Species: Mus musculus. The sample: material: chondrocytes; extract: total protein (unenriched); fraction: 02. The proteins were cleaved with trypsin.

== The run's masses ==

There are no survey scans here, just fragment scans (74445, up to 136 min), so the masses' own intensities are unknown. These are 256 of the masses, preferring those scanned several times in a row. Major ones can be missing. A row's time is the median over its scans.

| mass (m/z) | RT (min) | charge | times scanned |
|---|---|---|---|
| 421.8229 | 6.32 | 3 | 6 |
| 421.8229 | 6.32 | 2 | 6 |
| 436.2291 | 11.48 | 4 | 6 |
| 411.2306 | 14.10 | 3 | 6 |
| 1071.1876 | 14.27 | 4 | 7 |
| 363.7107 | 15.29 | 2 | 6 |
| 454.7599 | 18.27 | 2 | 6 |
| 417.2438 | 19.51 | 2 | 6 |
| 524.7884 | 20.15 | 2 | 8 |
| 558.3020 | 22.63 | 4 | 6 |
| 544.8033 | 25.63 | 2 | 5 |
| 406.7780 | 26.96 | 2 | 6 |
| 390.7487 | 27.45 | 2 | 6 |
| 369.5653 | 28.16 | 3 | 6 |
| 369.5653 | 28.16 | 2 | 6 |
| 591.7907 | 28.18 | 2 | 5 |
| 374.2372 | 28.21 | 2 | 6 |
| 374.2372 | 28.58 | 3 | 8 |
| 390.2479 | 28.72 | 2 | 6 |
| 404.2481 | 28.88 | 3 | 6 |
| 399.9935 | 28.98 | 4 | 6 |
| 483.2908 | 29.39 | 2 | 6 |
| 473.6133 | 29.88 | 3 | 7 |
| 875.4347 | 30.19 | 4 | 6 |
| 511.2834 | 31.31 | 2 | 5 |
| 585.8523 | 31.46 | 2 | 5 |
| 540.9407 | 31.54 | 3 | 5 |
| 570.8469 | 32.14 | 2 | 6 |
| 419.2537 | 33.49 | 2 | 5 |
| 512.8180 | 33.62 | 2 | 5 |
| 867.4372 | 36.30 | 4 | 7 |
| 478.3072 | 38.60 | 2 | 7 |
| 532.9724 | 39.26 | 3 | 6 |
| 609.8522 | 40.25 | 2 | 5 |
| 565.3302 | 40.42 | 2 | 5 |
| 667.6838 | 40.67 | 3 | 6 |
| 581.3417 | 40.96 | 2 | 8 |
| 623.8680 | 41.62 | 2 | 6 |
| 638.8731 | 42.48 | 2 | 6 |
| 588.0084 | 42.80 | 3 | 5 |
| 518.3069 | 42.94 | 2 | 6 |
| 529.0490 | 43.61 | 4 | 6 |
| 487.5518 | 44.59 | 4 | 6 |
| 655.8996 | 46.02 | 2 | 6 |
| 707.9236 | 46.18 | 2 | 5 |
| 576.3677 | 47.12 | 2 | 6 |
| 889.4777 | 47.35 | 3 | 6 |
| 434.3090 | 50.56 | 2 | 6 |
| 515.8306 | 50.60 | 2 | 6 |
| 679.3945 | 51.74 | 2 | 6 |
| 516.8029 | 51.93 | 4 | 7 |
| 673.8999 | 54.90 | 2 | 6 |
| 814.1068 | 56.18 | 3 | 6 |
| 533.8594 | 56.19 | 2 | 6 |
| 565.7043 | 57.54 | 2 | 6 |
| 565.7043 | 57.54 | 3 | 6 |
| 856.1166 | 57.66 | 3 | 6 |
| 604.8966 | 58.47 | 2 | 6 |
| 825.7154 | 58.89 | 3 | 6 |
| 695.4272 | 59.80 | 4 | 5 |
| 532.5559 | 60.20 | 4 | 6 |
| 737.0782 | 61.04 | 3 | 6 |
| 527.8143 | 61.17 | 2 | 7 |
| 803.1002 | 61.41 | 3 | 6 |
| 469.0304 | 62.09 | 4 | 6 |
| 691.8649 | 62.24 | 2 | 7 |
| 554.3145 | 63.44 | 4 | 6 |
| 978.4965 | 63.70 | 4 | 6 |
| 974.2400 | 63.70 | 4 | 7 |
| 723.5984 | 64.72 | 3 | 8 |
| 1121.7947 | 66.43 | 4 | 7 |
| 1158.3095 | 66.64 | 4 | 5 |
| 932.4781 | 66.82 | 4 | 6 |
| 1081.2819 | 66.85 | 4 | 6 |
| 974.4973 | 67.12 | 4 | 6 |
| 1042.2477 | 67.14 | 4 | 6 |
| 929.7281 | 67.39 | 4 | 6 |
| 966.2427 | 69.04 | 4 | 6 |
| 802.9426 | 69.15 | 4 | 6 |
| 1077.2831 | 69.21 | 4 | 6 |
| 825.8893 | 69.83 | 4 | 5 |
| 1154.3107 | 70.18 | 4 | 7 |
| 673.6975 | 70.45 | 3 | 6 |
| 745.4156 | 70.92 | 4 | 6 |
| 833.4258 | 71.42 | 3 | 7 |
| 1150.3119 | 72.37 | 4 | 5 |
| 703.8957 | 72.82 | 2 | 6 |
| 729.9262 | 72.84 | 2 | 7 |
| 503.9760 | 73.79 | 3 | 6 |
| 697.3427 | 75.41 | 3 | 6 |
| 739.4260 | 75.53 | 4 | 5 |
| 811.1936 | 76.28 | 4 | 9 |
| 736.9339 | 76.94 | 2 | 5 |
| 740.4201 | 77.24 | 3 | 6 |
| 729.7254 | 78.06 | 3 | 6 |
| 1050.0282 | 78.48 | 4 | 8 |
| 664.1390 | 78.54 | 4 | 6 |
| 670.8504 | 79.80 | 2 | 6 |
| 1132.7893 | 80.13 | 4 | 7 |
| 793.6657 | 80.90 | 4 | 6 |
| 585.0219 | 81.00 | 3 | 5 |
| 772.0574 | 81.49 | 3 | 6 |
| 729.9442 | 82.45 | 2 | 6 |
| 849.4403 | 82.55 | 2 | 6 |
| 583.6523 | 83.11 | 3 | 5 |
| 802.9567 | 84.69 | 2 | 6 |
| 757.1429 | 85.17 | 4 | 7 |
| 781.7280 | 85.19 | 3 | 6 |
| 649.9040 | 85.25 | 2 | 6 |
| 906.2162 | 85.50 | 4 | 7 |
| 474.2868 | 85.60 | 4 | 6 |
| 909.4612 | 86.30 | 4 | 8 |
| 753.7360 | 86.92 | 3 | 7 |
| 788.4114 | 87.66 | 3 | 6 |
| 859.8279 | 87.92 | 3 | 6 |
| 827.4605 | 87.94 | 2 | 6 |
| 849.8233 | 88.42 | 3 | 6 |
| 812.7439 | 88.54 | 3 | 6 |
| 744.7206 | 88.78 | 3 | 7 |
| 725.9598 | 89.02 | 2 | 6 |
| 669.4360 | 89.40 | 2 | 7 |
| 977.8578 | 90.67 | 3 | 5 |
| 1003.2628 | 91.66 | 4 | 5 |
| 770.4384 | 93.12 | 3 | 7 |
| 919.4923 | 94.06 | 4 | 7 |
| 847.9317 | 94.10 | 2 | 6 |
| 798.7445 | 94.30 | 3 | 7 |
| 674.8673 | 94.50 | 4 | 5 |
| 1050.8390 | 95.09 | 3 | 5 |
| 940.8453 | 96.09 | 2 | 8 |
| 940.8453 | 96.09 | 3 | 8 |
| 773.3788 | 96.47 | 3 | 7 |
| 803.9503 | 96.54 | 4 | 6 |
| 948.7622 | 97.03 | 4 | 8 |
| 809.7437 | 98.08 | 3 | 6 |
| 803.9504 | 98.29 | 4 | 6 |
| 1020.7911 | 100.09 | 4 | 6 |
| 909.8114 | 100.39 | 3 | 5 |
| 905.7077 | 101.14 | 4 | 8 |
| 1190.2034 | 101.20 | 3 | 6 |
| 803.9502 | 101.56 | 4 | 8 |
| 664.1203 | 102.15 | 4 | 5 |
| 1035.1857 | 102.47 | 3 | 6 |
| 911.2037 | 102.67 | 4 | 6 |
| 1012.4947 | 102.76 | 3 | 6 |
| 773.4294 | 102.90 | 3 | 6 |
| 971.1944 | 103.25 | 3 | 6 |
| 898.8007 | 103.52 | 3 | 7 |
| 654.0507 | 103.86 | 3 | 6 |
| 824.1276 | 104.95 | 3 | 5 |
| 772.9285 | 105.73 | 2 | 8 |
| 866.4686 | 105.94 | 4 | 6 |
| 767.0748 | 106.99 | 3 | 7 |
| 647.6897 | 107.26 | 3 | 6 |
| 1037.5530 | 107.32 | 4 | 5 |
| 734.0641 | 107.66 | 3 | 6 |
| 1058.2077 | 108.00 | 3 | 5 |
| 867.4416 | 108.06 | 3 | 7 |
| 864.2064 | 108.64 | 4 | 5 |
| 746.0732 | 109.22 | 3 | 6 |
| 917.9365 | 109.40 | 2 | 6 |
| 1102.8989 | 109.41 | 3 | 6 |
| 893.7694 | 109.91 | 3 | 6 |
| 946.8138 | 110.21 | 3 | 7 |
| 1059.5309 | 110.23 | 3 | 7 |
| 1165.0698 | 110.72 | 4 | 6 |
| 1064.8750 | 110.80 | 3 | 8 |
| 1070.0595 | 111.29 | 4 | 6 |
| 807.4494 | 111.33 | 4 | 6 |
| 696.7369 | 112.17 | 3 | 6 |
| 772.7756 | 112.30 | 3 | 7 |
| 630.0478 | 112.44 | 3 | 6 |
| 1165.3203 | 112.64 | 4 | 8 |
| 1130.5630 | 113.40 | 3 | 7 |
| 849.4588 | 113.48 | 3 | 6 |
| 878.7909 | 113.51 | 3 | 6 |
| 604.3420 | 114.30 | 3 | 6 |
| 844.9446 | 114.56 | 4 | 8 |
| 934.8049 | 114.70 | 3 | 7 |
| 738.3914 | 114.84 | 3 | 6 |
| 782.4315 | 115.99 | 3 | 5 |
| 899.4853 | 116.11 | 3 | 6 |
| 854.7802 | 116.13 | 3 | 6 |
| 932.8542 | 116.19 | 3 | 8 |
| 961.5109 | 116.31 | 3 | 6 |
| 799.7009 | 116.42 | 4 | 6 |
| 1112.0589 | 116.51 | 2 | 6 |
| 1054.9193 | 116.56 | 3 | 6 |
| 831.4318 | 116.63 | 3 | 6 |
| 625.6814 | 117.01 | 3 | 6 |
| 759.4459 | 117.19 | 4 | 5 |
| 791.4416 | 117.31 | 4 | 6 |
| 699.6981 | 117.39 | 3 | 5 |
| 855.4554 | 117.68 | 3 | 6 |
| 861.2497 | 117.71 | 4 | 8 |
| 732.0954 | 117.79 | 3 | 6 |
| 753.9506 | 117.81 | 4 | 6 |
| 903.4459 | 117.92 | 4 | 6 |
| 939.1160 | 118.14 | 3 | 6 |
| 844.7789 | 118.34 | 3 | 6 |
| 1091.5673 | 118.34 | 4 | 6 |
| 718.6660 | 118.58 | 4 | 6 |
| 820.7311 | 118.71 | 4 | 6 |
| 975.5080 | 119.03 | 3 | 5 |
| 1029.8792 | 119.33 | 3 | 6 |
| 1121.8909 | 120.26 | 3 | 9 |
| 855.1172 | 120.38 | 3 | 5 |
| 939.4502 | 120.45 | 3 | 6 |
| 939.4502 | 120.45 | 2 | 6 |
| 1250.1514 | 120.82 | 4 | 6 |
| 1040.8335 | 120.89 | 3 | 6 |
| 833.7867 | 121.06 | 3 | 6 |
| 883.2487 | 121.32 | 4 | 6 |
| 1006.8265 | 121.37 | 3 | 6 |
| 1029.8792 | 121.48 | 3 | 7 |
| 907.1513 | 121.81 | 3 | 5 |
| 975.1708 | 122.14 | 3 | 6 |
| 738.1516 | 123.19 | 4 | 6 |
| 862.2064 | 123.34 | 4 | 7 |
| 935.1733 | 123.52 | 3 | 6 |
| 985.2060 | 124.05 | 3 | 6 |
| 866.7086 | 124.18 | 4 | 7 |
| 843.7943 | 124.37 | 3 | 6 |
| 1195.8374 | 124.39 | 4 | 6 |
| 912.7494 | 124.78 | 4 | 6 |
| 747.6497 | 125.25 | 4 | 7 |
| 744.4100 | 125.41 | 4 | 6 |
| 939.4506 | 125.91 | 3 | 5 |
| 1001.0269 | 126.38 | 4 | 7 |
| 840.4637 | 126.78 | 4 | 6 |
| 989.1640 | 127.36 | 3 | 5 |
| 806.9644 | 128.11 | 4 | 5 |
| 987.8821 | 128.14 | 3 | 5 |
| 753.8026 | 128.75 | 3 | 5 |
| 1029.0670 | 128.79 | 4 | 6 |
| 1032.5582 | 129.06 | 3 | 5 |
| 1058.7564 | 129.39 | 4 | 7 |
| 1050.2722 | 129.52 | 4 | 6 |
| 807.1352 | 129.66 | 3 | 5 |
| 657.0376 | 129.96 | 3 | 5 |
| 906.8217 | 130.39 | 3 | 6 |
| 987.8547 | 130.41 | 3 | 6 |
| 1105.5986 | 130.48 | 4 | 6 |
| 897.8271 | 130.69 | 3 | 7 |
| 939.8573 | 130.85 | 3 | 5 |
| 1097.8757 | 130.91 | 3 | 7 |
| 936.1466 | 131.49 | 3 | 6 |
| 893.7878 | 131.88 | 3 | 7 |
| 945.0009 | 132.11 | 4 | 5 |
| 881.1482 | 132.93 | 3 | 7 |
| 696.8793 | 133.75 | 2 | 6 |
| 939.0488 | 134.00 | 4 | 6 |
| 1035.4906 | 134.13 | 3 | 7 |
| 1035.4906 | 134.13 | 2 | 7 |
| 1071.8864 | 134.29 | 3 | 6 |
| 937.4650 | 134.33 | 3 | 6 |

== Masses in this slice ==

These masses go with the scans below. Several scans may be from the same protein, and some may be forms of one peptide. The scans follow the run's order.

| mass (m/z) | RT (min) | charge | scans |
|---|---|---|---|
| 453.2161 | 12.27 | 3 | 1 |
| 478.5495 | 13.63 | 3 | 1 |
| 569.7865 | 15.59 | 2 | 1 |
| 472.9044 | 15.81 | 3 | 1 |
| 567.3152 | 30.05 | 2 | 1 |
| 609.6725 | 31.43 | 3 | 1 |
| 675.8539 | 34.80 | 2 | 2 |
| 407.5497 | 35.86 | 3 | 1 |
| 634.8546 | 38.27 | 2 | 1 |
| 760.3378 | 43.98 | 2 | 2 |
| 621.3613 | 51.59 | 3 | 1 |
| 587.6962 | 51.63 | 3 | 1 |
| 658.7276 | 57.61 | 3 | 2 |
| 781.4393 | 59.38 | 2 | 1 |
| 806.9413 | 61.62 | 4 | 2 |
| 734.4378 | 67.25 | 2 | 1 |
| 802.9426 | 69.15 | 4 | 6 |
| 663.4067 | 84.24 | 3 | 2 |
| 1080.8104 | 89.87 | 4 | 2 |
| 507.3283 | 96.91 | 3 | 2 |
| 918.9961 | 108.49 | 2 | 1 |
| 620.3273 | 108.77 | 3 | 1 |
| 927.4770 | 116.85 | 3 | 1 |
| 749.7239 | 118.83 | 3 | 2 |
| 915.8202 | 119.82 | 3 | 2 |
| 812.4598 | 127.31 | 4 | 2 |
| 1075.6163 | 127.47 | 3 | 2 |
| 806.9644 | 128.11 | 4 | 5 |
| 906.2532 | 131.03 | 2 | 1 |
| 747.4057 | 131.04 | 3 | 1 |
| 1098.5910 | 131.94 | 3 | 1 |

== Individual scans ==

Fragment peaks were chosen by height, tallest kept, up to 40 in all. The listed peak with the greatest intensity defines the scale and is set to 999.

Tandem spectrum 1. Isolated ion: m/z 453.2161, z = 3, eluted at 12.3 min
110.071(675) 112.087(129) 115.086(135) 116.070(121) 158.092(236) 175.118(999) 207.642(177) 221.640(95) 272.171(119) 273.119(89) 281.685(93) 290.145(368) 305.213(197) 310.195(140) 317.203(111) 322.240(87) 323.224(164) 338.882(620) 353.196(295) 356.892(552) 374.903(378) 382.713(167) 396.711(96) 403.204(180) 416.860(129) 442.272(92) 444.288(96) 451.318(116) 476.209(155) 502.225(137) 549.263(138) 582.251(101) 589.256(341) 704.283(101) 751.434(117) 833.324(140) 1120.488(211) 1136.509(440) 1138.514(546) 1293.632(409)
Best candidate: (+304.21)-REDSM(+15.99)EDR
ID confidence: 0.80
Lower-ranked matches: none of these (confidence 0.20)
What each peak is:
- 175.12: y_1
- 290.15: y_2
- 353.20: b_3++
- 396.71: b_4++
- 158.09: y_1-NH3
- 273.12: y_2-NH3
- 502.23: y_4-CH4SO
- 589.26: y_5-CH4SO
- 704.28: y_6-CH4SO
- 833.32: y_7-CH4SO
- 112.09: Imm-R-NH3
- 305.21: cleaved tag

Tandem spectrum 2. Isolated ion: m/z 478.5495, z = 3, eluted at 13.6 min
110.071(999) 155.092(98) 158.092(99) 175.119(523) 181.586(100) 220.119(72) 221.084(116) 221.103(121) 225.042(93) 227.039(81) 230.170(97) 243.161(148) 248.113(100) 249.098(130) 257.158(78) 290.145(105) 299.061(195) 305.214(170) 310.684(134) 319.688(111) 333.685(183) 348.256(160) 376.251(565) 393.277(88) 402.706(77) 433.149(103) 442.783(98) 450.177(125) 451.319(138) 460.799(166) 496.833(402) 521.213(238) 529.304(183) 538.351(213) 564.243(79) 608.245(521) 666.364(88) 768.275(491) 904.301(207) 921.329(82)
Best candidate: (+304.21)-AHH(+15.99)C(+57.02)SAC(+57.02)DR
ID confidence: 0.55
Lower-ranked matches: (+304.21)-AH(+15.99)HC(+57.02)SAC(+57.02)DR (confidence 0.20); none of these (confidence 0.25)
The fragments leave the site open.
What each peak is for the first candidate:
- 175.12: y_1
- 290.15: y_2
- 450.18: y_3
- 521.21: y_4
- 608.25: y_5
- 768.28: y_6
- 921.33: y_7
- 376.25: b_1
- 257.16: b_2++
- 666.36: b_3
- 333.69: b_3++
- 158.09: y_1-NH3
- 433.15: y_3-NH3
- 904.30: y_7-NH3
- 348.26: a_1
- 110.07: Imm-H
- 305.21: cleaved tag

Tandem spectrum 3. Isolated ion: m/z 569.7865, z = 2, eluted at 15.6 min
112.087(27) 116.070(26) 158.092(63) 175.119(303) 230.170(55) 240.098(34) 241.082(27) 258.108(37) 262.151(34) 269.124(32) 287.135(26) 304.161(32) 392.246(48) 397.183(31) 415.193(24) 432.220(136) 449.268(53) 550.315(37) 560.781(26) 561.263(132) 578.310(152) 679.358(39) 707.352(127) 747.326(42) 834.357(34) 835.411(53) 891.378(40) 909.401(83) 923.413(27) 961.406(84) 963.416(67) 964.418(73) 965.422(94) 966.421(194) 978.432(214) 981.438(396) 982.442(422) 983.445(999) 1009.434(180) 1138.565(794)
Best candidate: (+304.21)-SGEEQER
ID confidence: 0.99
What each peak is:
- 175.12: y_1
- 304.16: y_2
- 432.22: y_3
- 561.26: y_4
- 747.33: y_6
- 392.25: b_1
- 449.27: b_2
- 578.31: b_3
- 707.35: b_4
- 835.41: b_5
- 158.09: y_1-NH3
- 287.14: y_2-NH3
- 415.19: y_3-NH3
- 550.32: a_3
- 679.36: a_4
- 560.78: precursor-H2O++
- 1138.57: precursor
- 112.09: Imm-R-NH3

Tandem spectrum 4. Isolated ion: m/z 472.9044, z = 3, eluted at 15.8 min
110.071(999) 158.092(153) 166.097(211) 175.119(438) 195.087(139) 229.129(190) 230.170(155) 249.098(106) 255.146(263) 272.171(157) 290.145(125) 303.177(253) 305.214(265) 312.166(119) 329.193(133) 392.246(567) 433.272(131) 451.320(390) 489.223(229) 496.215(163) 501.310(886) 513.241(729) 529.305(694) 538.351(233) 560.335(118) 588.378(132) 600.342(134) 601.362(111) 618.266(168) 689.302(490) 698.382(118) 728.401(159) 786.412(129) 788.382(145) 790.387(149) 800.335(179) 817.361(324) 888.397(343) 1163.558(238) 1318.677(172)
Best candidate: (+304.21)-SHAQAEC(+57.02)GPR
ID confidence: 0.99
What each peak is:
- 175.12: y_1
- 272.17: y_2
- 329.19: y_3
- 489.22: y_4
- 618.27: y_5
- 689.30: y_6
- 817.36: y_7
- 888.40: y_8
- 392.25: b_1
- 529.31: b_2
- 600.34: b_3
- 728.40: b_4
- 158.09: y_1-NH3
- 255.15: y_2-NH3
- 312.17: y_3-NH3
- 800.34: y_7-NH3
- 501.31: a_2
- 110.07: Imm-H
- 305.21: cleaved tag

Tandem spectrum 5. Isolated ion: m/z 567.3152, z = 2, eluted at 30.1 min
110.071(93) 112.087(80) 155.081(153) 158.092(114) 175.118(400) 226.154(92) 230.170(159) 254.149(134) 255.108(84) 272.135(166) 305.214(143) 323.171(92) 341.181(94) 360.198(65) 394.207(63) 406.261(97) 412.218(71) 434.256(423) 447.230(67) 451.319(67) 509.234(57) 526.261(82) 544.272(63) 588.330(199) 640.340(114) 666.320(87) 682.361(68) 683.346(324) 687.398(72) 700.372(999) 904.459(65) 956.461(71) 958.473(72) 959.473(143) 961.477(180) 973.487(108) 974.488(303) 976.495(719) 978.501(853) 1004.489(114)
Best candidate: (+304.21)-EPGVSANR
ID confidence: 0.99
What each peak is:
- 175.12: y_1
- 360.20: y_3
- 447.23: y_4
- 700.37: y_7
- 434.26: b_1
- 588.33: b_3
- 687.40: b_4
- 158.09: y_1-NH3
- 272.14: y_2-NH3
- 682.36: y_7-H2O
- 683.35: y_7-NH3
- 406.26: a_1
- 155.08: internal-PG
- 254.15: internal-PGV
- 341.18: internal-PGVS
- 412.22: internal-PGVSA
- 526.26: internal-PGVSAN
- 112.09: Imm-R-NH3
- 305.21: cleaved tag

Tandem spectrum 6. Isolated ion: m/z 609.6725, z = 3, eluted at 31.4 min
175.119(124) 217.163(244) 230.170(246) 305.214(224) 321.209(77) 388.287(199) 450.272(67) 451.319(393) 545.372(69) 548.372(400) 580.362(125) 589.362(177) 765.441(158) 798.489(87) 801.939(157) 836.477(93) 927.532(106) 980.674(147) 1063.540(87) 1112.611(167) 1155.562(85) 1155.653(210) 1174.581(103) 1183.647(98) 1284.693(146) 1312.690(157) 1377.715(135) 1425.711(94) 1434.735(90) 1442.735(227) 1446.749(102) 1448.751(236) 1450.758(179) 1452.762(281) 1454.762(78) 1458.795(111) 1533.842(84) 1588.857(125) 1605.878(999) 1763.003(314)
Best candidate: (+304.21)-RM(+15.99)GPGATAGGAEK(+304.21)
ID confidence: 0.90
What each peak is:
- 451.32: y_1
- 580.36: y_2
- 765.44: y_5
- 836.48: y_6
- 927.53: b_7-CH4SO
- 1112.61: b_10-CH4SO
- 1183.65: b_11-CH4SO
- 1312.69: b_12-CH4SO
- 305.21: cleaved tag

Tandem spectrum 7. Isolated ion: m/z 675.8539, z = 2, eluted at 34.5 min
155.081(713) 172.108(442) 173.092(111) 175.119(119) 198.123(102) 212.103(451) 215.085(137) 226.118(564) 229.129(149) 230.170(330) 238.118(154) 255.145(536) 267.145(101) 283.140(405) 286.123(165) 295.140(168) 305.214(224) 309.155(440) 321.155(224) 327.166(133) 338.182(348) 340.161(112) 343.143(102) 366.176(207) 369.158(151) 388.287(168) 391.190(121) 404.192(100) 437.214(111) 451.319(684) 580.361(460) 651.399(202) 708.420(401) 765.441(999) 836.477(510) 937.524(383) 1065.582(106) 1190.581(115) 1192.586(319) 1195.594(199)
Against scan 6, the neutral mass is about 476.30 Da lighter. Recurring here: that scan's y_1, y_2, y_5 and y_6.
Best candidate: MGPGATAGGAEK(+304.21)
ID confidence: 0.99
What each peak is:
- 451.32: y_1
- 580.36: y_2
- 651.40: y_3
- 708.42: y_4
- 765.44: y_5
- 836.48: y_6
- 937.52: y_7
- 1065.58: y_9
- 286.12: b_3
- 343.14: b_4
- 212.10: internal-GPG
- 226.12: internal-PGA
- 283.14: internal-GPGA
- 327.17: internal-PGAT
- 305.21: cleaved tag

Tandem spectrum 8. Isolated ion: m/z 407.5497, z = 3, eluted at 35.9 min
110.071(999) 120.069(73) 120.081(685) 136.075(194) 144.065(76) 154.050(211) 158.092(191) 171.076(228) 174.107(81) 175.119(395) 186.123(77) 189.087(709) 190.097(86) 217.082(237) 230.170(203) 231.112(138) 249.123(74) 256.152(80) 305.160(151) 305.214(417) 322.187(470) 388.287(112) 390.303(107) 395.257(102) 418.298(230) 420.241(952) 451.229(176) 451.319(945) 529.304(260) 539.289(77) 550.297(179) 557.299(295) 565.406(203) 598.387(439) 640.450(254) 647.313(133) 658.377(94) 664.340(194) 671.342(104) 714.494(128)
Best candidate: (+304.21)-DHNVEFR
ID confidence: 0.99
What each peak is:
- 175.12: y_1
- 322.19: y_2
- 451.23: y_3
- 550.30: y_4
- 664.34: y_5
- 420.24: b_1
- 557.30: b_2
- 671.34: b_3
- 158.09: y_1-NH3
- 305.16: y_2-NH3
- 647.31: y_5-NH3
- 539.29: b_2-H2O
- 529.30: a_2
- 110.07: Imm-H
- 120.08: Imm-F
- 305.21: cleaved tag

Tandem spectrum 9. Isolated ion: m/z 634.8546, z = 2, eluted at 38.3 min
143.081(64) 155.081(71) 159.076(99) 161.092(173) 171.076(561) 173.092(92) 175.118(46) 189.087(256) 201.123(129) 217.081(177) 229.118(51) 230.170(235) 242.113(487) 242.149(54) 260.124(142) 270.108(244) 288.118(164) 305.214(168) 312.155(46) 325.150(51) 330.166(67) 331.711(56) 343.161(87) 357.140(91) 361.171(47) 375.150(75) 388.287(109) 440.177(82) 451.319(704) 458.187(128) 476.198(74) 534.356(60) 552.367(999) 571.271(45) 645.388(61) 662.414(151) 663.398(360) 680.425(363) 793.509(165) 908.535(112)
Best candidate: TSATDLQTK(+304.21)
ID confidence: 0.99
What each peak is:
- 451.32: y_1
- 552.37: y_2
- 680.43: y_3
- 793.51: y_4
- 908.54: y_5
- 189.09: b_2
- 260.12: b_3
- 361.17: b_4
- 476.20: b_5
- 534.36: y_2-H2O
- 662.41: y_3-H2O
- 663.40: y_3-NH3
- 171.08: b_2-H2O
- 242.11: b_3-H2O
- 343.16: b_4-H2O
- 458.19: b_5-H2O
- 571.27: b_6-H2O
- 161.09: a_2
- 155.08: internal-AT-H2O
- 159.08: internal-SA
- 173.09: internal-AT
- 201.12: internal-DL-CO
- 217.08: internal-TD
- 229.12: internal-DL
- 242.15: internal-LQ
- 270.11: internal-ATD-H2O
- 288.12: internal-ATD
- 312.16: internal-TDL-H2O
- 330.17: internal-TDL
- 375.15: internal-SATD
- 305.21: cleaved tag

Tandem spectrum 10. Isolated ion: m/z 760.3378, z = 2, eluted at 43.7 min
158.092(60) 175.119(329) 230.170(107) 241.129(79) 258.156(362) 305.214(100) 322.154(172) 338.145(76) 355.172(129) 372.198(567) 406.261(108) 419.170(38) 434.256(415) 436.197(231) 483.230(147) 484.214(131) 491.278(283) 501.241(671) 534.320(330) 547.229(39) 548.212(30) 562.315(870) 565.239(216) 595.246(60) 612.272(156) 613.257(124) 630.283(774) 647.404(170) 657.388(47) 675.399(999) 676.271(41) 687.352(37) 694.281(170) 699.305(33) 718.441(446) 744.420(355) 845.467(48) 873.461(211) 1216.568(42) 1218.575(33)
Best candidate: (+304.21)-EGALC(+47.98)EENM(+15.99)R
ID confidence: 0.90
What each peak is:
- 175.12: y_1
- 322.15: y_2
- 436.20: y_3
- 565.24: y_4
- 694.28: y_5
- 434.26: b_1
- 491.28: b_2
- 562.32: b_3
- 675.40: b_4
- 158.09: y_1-NH3
- 258.16: y_2-CH4SO
- 372.20: y_3-CH4SO
- 419.17: y_3-NH3
- 501.24: y_4-CH4SO
- 547.23: y_4-H2O
- 548.21: y_4-NH3
- 630.28: y_5-CH4SO
- 676.27: y_5-H2O
- 657.39: b_4-H2O
- 406.26: a_1
- 534.32: a_3
- 647.40: a_4
- 305.21: cleaved tag

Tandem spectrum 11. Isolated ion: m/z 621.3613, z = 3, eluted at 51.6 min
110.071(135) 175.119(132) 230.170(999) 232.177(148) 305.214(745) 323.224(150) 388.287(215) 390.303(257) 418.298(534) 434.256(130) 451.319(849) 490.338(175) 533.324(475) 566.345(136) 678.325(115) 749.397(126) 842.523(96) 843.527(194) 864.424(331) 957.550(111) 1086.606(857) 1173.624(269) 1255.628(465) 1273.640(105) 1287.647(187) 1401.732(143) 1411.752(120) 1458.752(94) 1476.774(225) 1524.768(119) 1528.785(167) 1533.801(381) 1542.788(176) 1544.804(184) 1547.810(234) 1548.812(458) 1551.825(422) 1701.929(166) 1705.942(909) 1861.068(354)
Best candidate: (+304.21)-LDSEDK(+304.21)DK(+304.21)
ID confidence: 0.99
What each peak is:
- 451.32: y_1
- 566.35: y_2
- 418.30: b_1
- 533.32: b_2
- 749.40: b_4
- 864.42: b_5
- 1411.75: b_7
- 390.30: a_1
- 305.21: cleaved tag

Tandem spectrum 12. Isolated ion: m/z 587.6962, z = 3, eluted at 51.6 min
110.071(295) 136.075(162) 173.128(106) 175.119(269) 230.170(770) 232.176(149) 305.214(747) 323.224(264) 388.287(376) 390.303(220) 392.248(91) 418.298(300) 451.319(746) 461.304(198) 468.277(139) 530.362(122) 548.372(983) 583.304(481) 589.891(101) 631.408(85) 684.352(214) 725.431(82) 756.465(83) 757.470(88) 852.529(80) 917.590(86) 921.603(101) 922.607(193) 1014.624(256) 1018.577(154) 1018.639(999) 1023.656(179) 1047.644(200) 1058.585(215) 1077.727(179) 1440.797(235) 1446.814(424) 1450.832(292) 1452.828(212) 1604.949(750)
Best candidate: (+304.21)-YDTPK(+304.21)PK(+304.21)
ID confidence: 0.99
What each peak is:
- 451.32: y_1
- 548.37: y_2
- 1077.73: y_4
- 589.89: y_5++
- 468.28: b_1
- 583.30: b_2
- 684.35: b_3
- 530.36: y_2-H2O
- 631.41: internal-TPK(+304.21)
- 136.08: Imm-Y
- 305.21: cleaved tag

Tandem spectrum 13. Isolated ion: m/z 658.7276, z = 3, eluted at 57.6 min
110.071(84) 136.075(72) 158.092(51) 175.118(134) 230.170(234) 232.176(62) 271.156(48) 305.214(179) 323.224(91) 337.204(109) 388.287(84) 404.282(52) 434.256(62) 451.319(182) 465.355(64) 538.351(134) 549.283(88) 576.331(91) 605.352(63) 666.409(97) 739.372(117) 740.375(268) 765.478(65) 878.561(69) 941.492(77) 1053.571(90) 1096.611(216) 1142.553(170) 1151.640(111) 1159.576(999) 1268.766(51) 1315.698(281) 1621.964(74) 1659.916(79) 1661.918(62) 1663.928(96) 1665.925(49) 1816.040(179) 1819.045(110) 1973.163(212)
Best candidate: (+304.21)-EDK(+304.21)DLVQSK(+304.21)
ID confidence: 0.99
What each peak is:
- 451.32: y_1
- 538.35: y_2
- 666.41: y_3
- 765.48: y_4
- 878.56: y_5
- 434.26: b_1
- 549.28: b_2
- 1096.61: b_4
- 605.35: b_5++
- 305.21: cleaved tag

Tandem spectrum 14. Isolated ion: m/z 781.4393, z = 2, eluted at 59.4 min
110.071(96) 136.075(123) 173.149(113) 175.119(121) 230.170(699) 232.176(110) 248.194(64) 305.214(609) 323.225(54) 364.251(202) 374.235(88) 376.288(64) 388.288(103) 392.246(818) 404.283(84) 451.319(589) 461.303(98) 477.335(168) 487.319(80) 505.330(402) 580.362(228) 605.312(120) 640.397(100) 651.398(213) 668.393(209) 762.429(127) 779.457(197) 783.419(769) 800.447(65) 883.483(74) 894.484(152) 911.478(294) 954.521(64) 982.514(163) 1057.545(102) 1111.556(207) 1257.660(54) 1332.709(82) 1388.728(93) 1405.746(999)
Best candidate: (+304.21)-SLYDQAEK(+304.21)
ID confidence: 0.99
What each peak is:
- 451.32: y_1
- 580.36: y_2
- 651.40: y_3
- 779.46: y_4
- 894.48: y_5
- 1057.55: y_6
- 392.25: b_1
- 505.33: b_2
- 668.39: b_3
- 783.42: b_4
- 911.48: b_5
- 982.51: b_6
- 1111.56: b_7
- 762.43: y_4-NH3
- 487.32: b_2-H2O
- 364.25: a_1
- 477.34: a_2
- 640.40: a_3
- 883.48: a_5
- 954.52: a_6
- 136.08: Imm-Y
- 305.21: cleaved tag

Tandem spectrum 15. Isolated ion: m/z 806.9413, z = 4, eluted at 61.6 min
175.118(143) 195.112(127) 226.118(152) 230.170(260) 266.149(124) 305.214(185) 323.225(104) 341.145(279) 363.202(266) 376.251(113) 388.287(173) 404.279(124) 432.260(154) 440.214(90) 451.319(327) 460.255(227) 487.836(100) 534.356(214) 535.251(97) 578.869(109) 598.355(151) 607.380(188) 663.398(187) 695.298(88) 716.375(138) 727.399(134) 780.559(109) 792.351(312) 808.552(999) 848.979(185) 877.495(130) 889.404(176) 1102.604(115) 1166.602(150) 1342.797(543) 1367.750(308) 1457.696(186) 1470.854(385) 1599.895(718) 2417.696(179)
Best candidate: (+304.21)-AK(+304.21)PPPGGEQEPPPPAPQDVEM(+15.99)K(+304.21)
ID confidence: 0.99
What each peak is:
- 451.32: y_1
- 598.36: y_2
- 727.40: y_3
- 1166.60: y_7
- 716.38: y_10++
- 376.25: b_1
- 808.55: b_2
- 578.87: b_6++
- 607.38: b_7++
- 1342.80: b_8
- 1470.85: b_9
- 1599.90: b_10
- 848.98: b_11++
- 534.36: y_2-CH4SO
- 663.40: y_3-CH4SO
- 877.50: y_5-CH4SO
- 1102.60: y_7-CH4SO
- 1367.75: y_10-CH4SO
- 780.56: a_2
- 195.11: internal-PP
- 226.12: internal-PQ
- 266.15: internal-PPA
- 341.15: internal-PQD
- 363.20: internal-PPPA
- 440.21: internal-PQDV
- 460.26: internal-PPPPA
- 535.25: internal-PPPGGE
- 305.21: cleaved tag

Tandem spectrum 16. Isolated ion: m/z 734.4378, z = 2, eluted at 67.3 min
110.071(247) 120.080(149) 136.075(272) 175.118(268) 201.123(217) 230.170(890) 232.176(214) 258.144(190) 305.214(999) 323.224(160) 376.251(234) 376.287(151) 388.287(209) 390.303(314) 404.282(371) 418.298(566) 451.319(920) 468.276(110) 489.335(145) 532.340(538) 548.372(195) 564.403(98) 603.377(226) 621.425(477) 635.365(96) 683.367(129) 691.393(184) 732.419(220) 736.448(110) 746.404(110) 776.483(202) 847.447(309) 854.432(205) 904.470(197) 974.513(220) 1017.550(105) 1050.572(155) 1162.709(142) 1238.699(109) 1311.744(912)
Best candidate: (+304.21)-INAEDGLK(+304.21)
ID confidence: 0.99
What each peak is:
- 451.32: y_1
- 564.40: y_2
- 621.43: y_3
- 736.45: y_4
- 1050.57: y_7
- 418.30: b_1
- 532.34: b_2
- 603.38: b_3
- 732.42: b_4
- 847.45: b_5
- 904.47: b_6
- 1017.55: b_7
- 390.30: a_1
- 305.21: cleaved tag

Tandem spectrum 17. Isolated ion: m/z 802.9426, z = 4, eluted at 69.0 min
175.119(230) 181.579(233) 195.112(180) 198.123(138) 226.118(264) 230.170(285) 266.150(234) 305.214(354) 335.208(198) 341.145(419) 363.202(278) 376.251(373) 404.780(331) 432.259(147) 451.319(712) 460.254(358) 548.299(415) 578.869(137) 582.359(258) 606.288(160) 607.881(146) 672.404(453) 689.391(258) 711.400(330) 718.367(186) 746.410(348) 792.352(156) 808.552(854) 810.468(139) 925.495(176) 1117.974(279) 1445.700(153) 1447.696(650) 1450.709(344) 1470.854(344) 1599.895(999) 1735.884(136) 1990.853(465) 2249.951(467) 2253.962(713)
Compared with scan 15, this peptide measures about 15.99 Da lighter. Shared peaks include that scan's b_1, b_2, b_6++, b_9, b_10 and y_1. Shifted by that mass: that scan's y_2 to 582.36, y_3 to 711.40.
Best candidate: (+304.21)-AK(+304.21)PPPGGEQEPPPPAPQDVEMK(+304.21)
ID confidence: 0.90
What each peak is:
- 451.32: y_1
- 582.36: y_2
- 711.40: y_3
- 810.47: y_4
- 925.50: y_5
- 376.25: b_1
- 808.55: b_2
- 404.78: b_2++
- 578.87: b_6++
- 1470.85: b_9
- 1599.90: b_10
- 266.15: internal-PPA
- 341.15: internal-PQD
- 363.20: internal-PPPA
- 460.25: internal-PPPPA
- 606.29: internal-PPAPQD
- 305.21: cleaved tag

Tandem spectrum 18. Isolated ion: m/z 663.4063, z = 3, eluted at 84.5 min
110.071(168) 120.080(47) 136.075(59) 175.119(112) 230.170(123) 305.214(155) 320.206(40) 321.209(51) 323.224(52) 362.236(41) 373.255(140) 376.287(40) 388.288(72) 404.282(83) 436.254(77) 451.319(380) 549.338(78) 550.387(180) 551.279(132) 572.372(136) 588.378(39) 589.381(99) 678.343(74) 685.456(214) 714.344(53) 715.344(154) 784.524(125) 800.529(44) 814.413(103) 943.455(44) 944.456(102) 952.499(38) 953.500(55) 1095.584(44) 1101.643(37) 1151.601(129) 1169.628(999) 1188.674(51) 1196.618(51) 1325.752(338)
Best candidate: (+304.21)-GPLLVSTESHLVK(+304.21)
ID confidence: 0.99
What each peak is:
- 451.32: y_1
- 550.39: y_2
- 800.53: y_4
- 362.24: b_1
- 572.37: b_3
- 685.46: b_4
- 784.52: b_5
- 1101.64: b_8
- 1188.67: b_9
- 110.07: Imm-H
- 305.21: cleaved tag

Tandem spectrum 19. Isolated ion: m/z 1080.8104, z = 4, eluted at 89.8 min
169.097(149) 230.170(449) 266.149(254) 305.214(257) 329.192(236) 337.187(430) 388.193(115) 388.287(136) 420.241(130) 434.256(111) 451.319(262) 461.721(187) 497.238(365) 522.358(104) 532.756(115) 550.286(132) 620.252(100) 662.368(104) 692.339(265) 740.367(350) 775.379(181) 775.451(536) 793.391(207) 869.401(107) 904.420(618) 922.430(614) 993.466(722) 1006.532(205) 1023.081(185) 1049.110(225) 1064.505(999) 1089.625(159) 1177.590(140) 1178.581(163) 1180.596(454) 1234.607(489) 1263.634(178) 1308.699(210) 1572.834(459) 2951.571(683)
Best candidate: (+304.21)-EEETEAAIGAPPAAPEGPETK(+304.21)PVLM(+15.99)PLTEGPGAEGPR
ID confidence: 0.90
What each peak is:
- 329.19: y_3
- 740.37: y_8
- 869.40: y_9
- 1180.60: y_12
- 434.26: b_1
- 692.34: b_3
- 793.39: b_4
- 922.43: b_5
- 993.47: b_6
- 1064.51: b_7
- 1177.59: b_8
- 1234.61: b_9
- 1263.63: y_13-CH4SO
- 1572.83: y_16-CH4SO
- 2951.57: y_27-CH4SO
- 775.38: b_4-H2O
- 904.42: b_5-H2O
- 169.10: internal-AP
- 266.15: internal-APP
- 337.19: internal-APPA
- 305.21: cleaved tag

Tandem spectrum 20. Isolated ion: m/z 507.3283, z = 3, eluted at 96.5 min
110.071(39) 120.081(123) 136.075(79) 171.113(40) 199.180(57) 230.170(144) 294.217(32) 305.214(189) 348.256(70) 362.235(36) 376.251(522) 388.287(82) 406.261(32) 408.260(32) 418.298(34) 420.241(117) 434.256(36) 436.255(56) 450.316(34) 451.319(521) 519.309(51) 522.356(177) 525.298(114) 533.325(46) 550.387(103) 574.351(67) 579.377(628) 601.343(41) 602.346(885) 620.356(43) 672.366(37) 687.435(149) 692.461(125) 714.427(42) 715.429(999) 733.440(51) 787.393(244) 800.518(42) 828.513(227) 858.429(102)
Best candidate: (+304.21)-APELLLGAK(+304.21)
ID confidence: 0.99
What each peak is:
- 451.32: y_1
- 522.36: y_2
- 579.38: y_3
- 692.46: y_4
- 376.25: b_1
- 602.35: b_3
- 715.43: b_4
- 828.51: b_5
- 348.26: a_1
- 574.35: a_3
- 687.44: a_4
- 800.52: a_5
- 171.11: internal-LG
- 305.21: cleaved tag

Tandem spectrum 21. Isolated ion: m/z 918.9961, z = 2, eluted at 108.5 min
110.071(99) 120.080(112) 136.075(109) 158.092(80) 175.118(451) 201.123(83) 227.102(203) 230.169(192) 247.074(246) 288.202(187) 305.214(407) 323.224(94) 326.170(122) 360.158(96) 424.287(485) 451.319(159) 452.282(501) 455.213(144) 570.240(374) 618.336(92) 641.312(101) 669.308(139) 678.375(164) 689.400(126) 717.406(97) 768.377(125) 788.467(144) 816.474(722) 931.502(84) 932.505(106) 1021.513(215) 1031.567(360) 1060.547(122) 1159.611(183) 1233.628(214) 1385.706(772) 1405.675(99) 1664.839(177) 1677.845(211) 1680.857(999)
Best candidate: (+304.21)-FPEVEDVVMVNVR
ID confidence: 0.99
What each peak is:
- 175.12: y_1
- 618.34: y_5
- 717.41: y_6
- 816.47: y_7
- 931.50: y_8
- 1060.55: y_9
- 1159.61: y_10
- 1385.71: y_12
- 452.28: b_1
- 678.38: b_3
- 1021.51: b_6
- 158.09: y_1-NH3
- 424.29: a_1
- 227.10: internal-PE
- 326.17: internal-PEV
- 455.21: internal-PEVE
- 570.24: internal-PEVED
- 669.31: internal-PEVEDV
- 120.08: Imm-F
- 305.21: cleaved tag

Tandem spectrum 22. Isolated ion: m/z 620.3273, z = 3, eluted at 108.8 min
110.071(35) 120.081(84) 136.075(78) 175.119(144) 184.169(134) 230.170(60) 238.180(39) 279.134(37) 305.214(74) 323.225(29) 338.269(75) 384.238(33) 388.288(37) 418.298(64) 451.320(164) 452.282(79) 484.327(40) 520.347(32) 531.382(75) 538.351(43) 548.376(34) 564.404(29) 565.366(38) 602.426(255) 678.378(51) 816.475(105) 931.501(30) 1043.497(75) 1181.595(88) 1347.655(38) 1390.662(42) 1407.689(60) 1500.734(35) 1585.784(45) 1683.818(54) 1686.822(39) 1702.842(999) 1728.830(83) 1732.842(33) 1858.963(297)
Against scan 21, the neutral mass is about 21.98 Da heavier. The peaks in common include scan 21's b_1, b_3, y_1, y_7 and y_8. Moved by the same mass: scan 21's b_6 to 1043.50, y_10 to 1181.60, y_12 to 1407.69.
Best candidate: (+304.21)-FPEVEDVVMVNVR plus a sodium ion in place of a proton (+21.982 Da), site not determined
ID confidence: 0.90
What each peak is:
- 175.12: y_1
- 816.48: y_7
- 931.50: y_8
- 1181.60: y_10
- 1407.69: y_12
- 452.28: b_1
- 678.38: b_3
- 1043.50: b_6
- 1585.78: b_11
- 1390.66: y_12-NH3
- 1858.96: precursor
- 120.08: Imm-F
- 305.21: cleaved tag

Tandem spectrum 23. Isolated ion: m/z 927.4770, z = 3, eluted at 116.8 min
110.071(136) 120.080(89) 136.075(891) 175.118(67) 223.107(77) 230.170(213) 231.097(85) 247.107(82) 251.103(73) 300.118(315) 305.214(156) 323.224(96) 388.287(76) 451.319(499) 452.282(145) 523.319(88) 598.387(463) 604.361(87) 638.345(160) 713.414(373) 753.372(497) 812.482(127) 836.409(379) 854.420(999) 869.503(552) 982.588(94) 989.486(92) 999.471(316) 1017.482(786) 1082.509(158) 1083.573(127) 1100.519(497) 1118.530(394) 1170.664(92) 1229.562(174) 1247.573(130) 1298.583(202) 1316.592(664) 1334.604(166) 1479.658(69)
Best candidate: (+304.21)-FADDTYTESYISTIGVDFK(+304.21)
ID confidence: 0.99
What each peak is:
- 451.32: y_1
- 598.39: y_2
- 713.41: y_3
- 812.48: y_4
- 869.50: y_5
- 982.59: y_6
- 1170.66: y_8
- 452.28: b_1
- 523.32: b_2
- 638.35: b_3
- 753.37: b_4
- 854.42: b_5
- 1017.48: b_6
- 1118.53: b_7
- 1247.57: b_8
- 1334.60: b_9
- 836.41: b_5-H2O
- 999.47: b_6-H2O
- 1100.52: b_7-H2O
- 1229.56: b_8-H2O
- 1316.59: b_9-H2O
- 1479.66: b_10-H2O
- 989.49: a_6
- 223.11: internal-SY-CO
- 231.10: internal-TE
- 251.10: internal-SY
- 120.08: Imm-F
- 136.08: Imm-Y
- 305.21: cleaved tag

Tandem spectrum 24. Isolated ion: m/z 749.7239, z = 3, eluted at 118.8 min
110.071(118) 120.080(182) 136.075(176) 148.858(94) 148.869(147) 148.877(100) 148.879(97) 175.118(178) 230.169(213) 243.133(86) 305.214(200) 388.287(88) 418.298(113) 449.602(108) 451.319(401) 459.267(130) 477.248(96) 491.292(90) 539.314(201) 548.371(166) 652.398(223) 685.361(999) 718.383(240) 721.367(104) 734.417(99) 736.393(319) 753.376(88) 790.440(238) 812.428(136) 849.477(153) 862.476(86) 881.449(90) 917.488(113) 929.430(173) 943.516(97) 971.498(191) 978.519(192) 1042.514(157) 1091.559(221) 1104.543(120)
Best candidate: (+304.21)-WASSLENLLEDPEGVQR
ID confidence: 0.99
What each peak is:
- 175.12: y_1
- 459.27: y_4
- 685.36: y_6
- 929.43: y_8
- 1042.51: y_9
- 491.29: b_1
- 736.39: b_4
- 849.48: b_5
- 978.52: b_6
- 718.38: b_4-H2O
- 305.21: cleaved tag

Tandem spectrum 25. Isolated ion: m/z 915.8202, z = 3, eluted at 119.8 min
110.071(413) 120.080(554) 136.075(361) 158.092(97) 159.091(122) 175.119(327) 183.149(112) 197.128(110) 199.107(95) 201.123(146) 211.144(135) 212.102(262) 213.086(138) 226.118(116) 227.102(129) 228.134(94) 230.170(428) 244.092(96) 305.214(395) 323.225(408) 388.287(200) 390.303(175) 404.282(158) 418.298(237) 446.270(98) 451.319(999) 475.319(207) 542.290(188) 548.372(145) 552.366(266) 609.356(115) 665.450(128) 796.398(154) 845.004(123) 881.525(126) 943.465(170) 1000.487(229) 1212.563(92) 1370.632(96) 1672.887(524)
Best candidate: (+304.21)-IW(+31.99)C(+57.02)FGPDGTGPNILTDITK(+304.21)
ID confidence: 0.90
What each peak is:
- 451.32: y_1
- 552.37: y_2
- 665.45: y_3
- 881.53: y_5
- 418.30: b_1
- 796.40: b_3
- 943.47: b_4
- 1000.49: b_5
- 1212.56: b_7
- 1370.63: b_9
- 390.30: a_1
- 120.08: Imm-F
- 159.09: Imm-W
- 305.21: cleaved tag

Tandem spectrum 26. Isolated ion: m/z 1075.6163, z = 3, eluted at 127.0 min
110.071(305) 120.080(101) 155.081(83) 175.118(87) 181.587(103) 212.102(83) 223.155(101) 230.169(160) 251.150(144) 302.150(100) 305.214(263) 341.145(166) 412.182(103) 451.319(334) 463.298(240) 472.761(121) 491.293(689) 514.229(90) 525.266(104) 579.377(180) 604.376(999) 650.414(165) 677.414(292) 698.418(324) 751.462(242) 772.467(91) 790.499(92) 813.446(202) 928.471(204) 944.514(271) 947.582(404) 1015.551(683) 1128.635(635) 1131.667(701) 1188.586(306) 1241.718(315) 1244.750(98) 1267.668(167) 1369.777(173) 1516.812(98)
Best candidate: (+304.21)-WLPAGDALLQM(+15.99)ITIHLPSPVTAQK(+304.21)
ID confidence: 0.99
What each peak is:
- 451.32: y_1
- 579.38: y_2
- 650.41: y_3
- 751.46: y_4
- 947.58: y_6
- 1131.67: y_8
- 1244.75: y_9
- 491.29: b_1
- 604.38: b_2
- 772.47: b_4
- 944.51: b_6
- 1015.55: b_7
- 1128.64: b_8
- 1241.72: b_9
- 1369.78: b_10
- 1516.81: b_11
- 463.30: a_1
- 223.16: internal-IH-CO
- 251.15: internal-IH
- 341.15: internal-PAGD
- 412.18: internal-PAGDA
- 525.27: internal-PAGDAL
- 110.07: Imm-H
- 305.21: cleaved tag

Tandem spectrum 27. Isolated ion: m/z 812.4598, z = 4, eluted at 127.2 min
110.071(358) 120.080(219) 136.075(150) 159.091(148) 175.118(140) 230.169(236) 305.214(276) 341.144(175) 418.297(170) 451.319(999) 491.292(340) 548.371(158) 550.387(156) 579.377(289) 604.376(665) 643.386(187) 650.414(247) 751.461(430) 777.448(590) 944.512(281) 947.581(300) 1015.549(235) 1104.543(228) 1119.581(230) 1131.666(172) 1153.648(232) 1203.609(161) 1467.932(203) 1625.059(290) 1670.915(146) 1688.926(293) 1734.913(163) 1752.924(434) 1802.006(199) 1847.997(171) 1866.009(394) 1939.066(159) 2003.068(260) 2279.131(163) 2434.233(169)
Best candidate: not identified

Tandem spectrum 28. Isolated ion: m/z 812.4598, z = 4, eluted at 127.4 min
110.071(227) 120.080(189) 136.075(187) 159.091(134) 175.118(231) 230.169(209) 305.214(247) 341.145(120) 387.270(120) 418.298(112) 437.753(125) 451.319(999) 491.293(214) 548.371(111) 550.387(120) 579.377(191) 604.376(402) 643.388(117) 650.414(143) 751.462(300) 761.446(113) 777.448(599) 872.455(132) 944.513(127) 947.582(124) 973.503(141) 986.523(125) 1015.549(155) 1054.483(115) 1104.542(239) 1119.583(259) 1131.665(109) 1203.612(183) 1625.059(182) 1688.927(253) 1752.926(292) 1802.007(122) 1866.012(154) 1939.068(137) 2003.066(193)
Best candidate: unknown

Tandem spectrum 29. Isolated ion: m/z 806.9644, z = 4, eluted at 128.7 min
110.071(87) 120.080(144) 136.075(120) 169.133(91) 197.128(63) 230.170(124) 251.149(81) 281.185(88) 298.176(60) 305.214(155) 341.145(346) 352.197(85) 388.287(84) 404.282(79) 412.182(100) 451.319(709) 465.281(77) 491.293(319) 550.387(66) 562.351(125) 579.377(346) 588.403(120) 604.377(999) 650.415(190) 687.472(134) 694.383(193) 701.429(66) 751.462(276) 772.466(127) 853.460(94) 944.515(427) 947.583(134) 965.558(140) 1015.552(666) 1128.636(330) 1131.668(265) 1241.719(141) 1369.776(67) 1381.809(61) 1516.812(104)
Same neutral mass as scan 26, at another charge, but 2 min later. Shared peaks include that scan's b_10, b_11, y_1, y_2, y_3, y_4, y_6 and y_8.
Best candidate: (+304.21)-WLPAGDALLQM(+15.99)ITIHLPSPVTAQK(+304.21)
ID confidence: 0.99
What each peak is:
- 451.32: y_1
- 579.38: y_2
- 650.42: y_3
- 751.46: y_4
- 947.58: y_6
- 1131.67: y_8
- 1381.81: y_10
- 491.29: b_1
- 604.38: b_2
- 701.43: b_3
- 772.47: b_4
- 944.52: b_6
- 1015.55: b_7
- 1128.64: b_8
- 1241.72: b_9
- 1369.78: b_10
- 1516.81: b_11
- 562.35: y_2-NH3
- 169.13: internal-PV-CO
- 197.13: internal-PV
- 251.15: internal-IH
- 298.18: internal-LPS
- 341.15: internal-PAGD
- 352.20: internal-TIH
- 412.18: internal-PAGDA
- 465.28: internal-ITIH
- 110.07: Imm-H
- 305.21: cleaved tag

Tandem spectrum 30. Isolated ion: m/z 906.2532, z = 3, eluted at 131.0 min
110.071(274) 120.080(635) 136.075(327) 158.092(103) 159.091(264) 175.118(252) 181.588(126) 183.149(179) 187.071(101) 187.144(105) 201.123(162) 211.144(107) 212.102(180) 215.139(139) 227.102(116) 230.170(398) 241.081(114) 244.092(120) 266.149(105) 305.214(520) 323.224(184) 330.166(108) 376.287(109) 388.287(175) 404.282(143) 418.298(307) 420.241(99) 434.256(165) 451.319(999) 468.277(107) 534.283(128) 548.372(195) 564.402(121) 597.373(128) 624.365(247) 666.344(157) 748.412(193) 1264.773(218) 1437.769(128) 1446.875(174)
Best candidate: unassigned

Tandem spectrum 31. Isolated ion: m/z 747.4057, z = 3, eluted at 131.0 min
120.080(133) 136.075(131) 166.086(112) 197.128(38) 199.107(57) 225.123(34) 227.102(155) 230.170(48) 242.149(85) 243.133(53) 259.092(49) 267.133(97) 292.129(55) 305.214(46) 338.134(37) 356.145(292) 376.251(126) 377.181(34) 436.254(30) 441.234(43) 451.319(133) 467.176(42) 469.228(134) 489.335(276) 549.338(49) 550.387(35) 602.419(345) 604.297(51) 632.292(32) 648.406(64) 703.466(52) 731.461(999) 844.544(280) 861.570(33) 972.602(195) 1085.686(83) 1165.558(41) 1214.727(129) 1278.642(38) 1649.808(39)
Best candidate: (+304.21)-ALLELQLEPEELYQTF
ID confidence: 0.50
Lower-ranked matches: (+304.21)-ALLELQLEPEEIYQTF (confidence 0.50)
I/L variants: identical fragment masses.
What each peak is for the first candidate:
- 166.09: y_1
- 267.13: y_2
- 376.25: b_1
- 489.34: b_2
- 602.42: b_3
- 731.46: b_4
- 844.54: b_5
- 972.60: b_6
- 1085.69: b_7
- 1214.73: b_8
- 377.18: y_3-H2O
- 703.47: a_4
- 199.11: internal-EP-CO
- 225.12: internal-LE-H2O
- 227.10: internal-EP
- 242.15: internal-LQ
- 243.13: internal-LE
- 259.09: internal-EE
- 292.13: internal-YQ
- 338.13: internal-EPE-H2O
- 356.15: internal-EPE
- 469.23: internal-LEPE
- 632.29: internal-PEELY
- 120.08: Imm-F
- 136.08: Imm-Y
- 305.21: cleaved tag

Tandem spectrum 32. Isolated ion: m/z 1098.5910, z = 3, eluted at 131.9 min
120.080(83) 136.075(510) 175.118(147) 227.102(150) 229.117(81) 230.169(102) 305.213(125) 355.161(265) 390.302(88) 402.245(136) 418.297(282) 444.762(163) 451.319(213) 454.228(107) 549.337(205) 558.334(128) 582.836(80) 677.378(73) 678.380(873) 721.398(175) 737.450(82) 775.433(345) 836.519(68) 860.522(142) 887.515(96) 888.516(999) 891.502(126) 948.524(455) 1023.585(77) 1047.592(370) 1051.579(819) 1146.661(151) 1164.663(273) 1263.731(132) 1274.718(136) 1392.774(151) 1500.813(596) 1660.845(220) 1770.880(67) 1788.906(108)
Best candidate: (+304.21)-LMEPIYLVEIQC(+57.02)PEQVVGGIYGVLNR
ID confidence: 0.99
What each peak is:
- 175.12: y_1
- 402.25: y_3
- 558.33: y_5
- 721.40: y_6
- 891.50: y_8
- 948.52: y_9
- 1047.59: y_10
- 1146.66: y_11
- 1274.72: y_12
- 1500.81: y_14
- 1660.85: y_15
- 1788.91: y_16
- 418.30: b_1
- 549.34: b_2
- 678.38: b_3
- 775.43: b_4
- 888.52: b_5
- 1051.58: b_6
- 1164.66: b_7
- 1263.73: b_8
- 1392.77: b_9
- 1770.88: y_16-H2O
- 390.30: a_1
- 860.52: a_5
- 1023.59: a_6
- 227.10: internal-EP
- 229.12: internal-VE
- 355.16: internal-PEQ
- 454.23: internal-PEQV
- 136.08: Imm-Y
- 305.21: cleaved tag

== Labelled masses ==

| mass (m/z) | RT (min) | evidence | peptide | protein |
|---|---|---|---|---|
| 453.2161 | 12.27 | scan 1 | (+304.21)-REDSM(+15.99)EDR (uncertain) | Cdk11b, if the peptide is right |
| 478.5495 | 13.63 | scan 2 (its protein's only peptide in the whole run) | (+304.21)-AHH(+15.99)C(+57.02)SAC(+57.02)DR (uncertain) | Zdhhc20, if the peptide is right (rests on one peptide) |
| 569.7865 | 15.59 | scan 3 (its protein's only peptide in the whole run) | (+304.21)-SGEEQER | R3hdm4 (rests on one peptide) |
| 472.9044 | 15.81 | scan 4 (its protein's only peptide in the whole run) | (+304.21)-SHAQAEC(+57.02)GPR | Trmt44 (rests on one peptide) |
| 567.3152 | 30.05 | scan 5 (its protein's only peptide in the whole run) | (+304.21)-EPGVSANR | Bltp3a (rests on one peptide) |
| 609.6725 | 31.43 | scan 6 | (+304.21)-RM(+15.99)GPGATAGGAEK(+304.21) | Rab1a |
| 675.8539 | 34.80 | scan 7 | MGPGATAGGAEK(+304.21) | Rab1a |
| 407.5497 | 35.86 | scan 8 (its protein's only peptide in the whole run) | (+304.21)-DHNVEFR | Mrpl22 (rests on one peptide) |
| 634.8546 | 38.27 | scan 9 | TSATDLQTK(+304.21) | Bpnt1 |
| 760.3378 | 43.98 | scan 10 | (+304.21)-EGALC(+47.98)EENM(+15.99)R | Eef2 |
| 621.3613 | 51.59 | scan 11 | (+304.21)-LDSEDK(+304.21)DK(+304.21) | Eef2 |
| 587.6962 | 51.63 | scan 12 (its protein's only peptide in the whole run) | (+304.21)-YDTPK(+304.21)PK(+304.21) | Ssr2 (rests on one peptide) |
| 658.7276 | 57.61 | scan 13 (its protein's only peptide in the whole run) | (+304.21)-EDK(+304.21)DLVQSK(+304.21) | Dst (rests on one peptide) |
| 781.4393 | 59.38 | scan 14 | (+304.21)-SLYDQAEK(+304.21) | Psmd3 |
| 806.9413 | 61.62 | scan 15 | (+304.21)-AK(+304.21)PPPGGEQEPPPPAPQDVEM(+15.99)K(+304.21) | Psmd3 |
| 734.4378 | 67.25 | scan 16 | (+304.21)-INAEDGLK(+304.21) | Cdk11b |
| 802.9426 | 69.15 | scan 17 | (+304.21)-AK(+304.21)PPPGGEQEPPPPAPQDVEMK(+304.21) | Psmd3 |
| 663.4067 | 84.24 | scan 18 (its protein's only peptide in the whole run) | (+304.21)-GPLLVSTESHLVK(+304.21) | Rrp7a (rests on one peptide) |
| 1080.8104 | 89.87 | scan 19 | (+304.21)-EEETEAAIGAPPAAPEGPETK(+304.21)PVLM(+15.99)PLTEGPGAEGPR | Trim28 |
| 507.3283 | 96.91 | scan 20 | (+304.21)-APELLLGAK(+304.21) | Cdk11b |
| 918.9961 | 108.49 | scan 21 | (+304.21)-FPEVEDVVMVNVR | Eif2s1 |
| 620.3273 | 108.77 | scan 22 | (+304.21)-FPEVEDVVMVNVR plus a sodium ion in place of a proton (+21.982 Da), site not determined | Eif2s1 |
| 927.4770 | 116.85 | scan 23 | (+304.21)-FADDTYTESYISTIGVDFK(+304.21) | Rab1a (or a close relative) |
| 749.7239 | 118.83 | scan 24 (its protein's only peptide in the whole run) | (+304.21)-WASSLENLLEDPEGVQR | Rgs10 (rests on one peptide) |
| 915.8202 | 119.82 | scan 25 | (+304.21)-IW(+31.99)C(+57.02)FGPDGTGPNILTDITK(+304.21) | Eef2 |
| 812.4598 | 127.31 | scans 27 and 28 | unlabelled | - |
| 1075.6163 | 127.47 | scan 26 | (+304.21)-WLPAGDALLQM(+15.99)ITIHLPSPVTAQK(+304.21) | Eef2 |
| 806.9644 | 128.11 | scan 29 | (+304.21)-WLPAGDALLQM(+15.99)ITIHLPSPVTAQK(+304.21) | Eef2 |
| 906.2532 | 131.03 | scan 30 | unlabelled | - |
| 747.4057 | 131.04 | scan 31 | (+304.21)-ALLELQLEPEELYQTF (I or L uncertain) | Eef2 |
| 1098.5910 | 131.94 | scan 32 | (+304.21)-LMEPIYLVEIQC(+57.02)PEQVVGGIYGVLNR | Eef2 |

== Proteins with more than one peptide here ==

- Scans 6, 7 and 23: 3 peptides of Ras-related protein Rab-1A (Rab1a, P62821). These scans cover residues 31-49 and 175-187 of its 205 residues. 1 of the peptides could also come from a close relative.
- Scans 10, 11, 25, 26, 29, 31 and 32: 6 peptides of Elongation factor 2 (Eef2, P58252). These scans cover residues 163-178, 323-330, 343-366, 649-667, 689-698 and 740-765 of its 858 residues.
- Scans 14, 15 and 17: 2 peptides of 26S proteasome non-ATPase regulatory subunit 3 (Psmd3, P14685). These scans cover residues 15-36 and 258-265 of its 530 residues.
- Scans 16 and 20: 2 peptides of Cyclin-dependent kinase 11B (Cdk11b, P24788). These scans cover residues 594-602 and 701-708 of its 784 residues. Scan 1 may belong here too.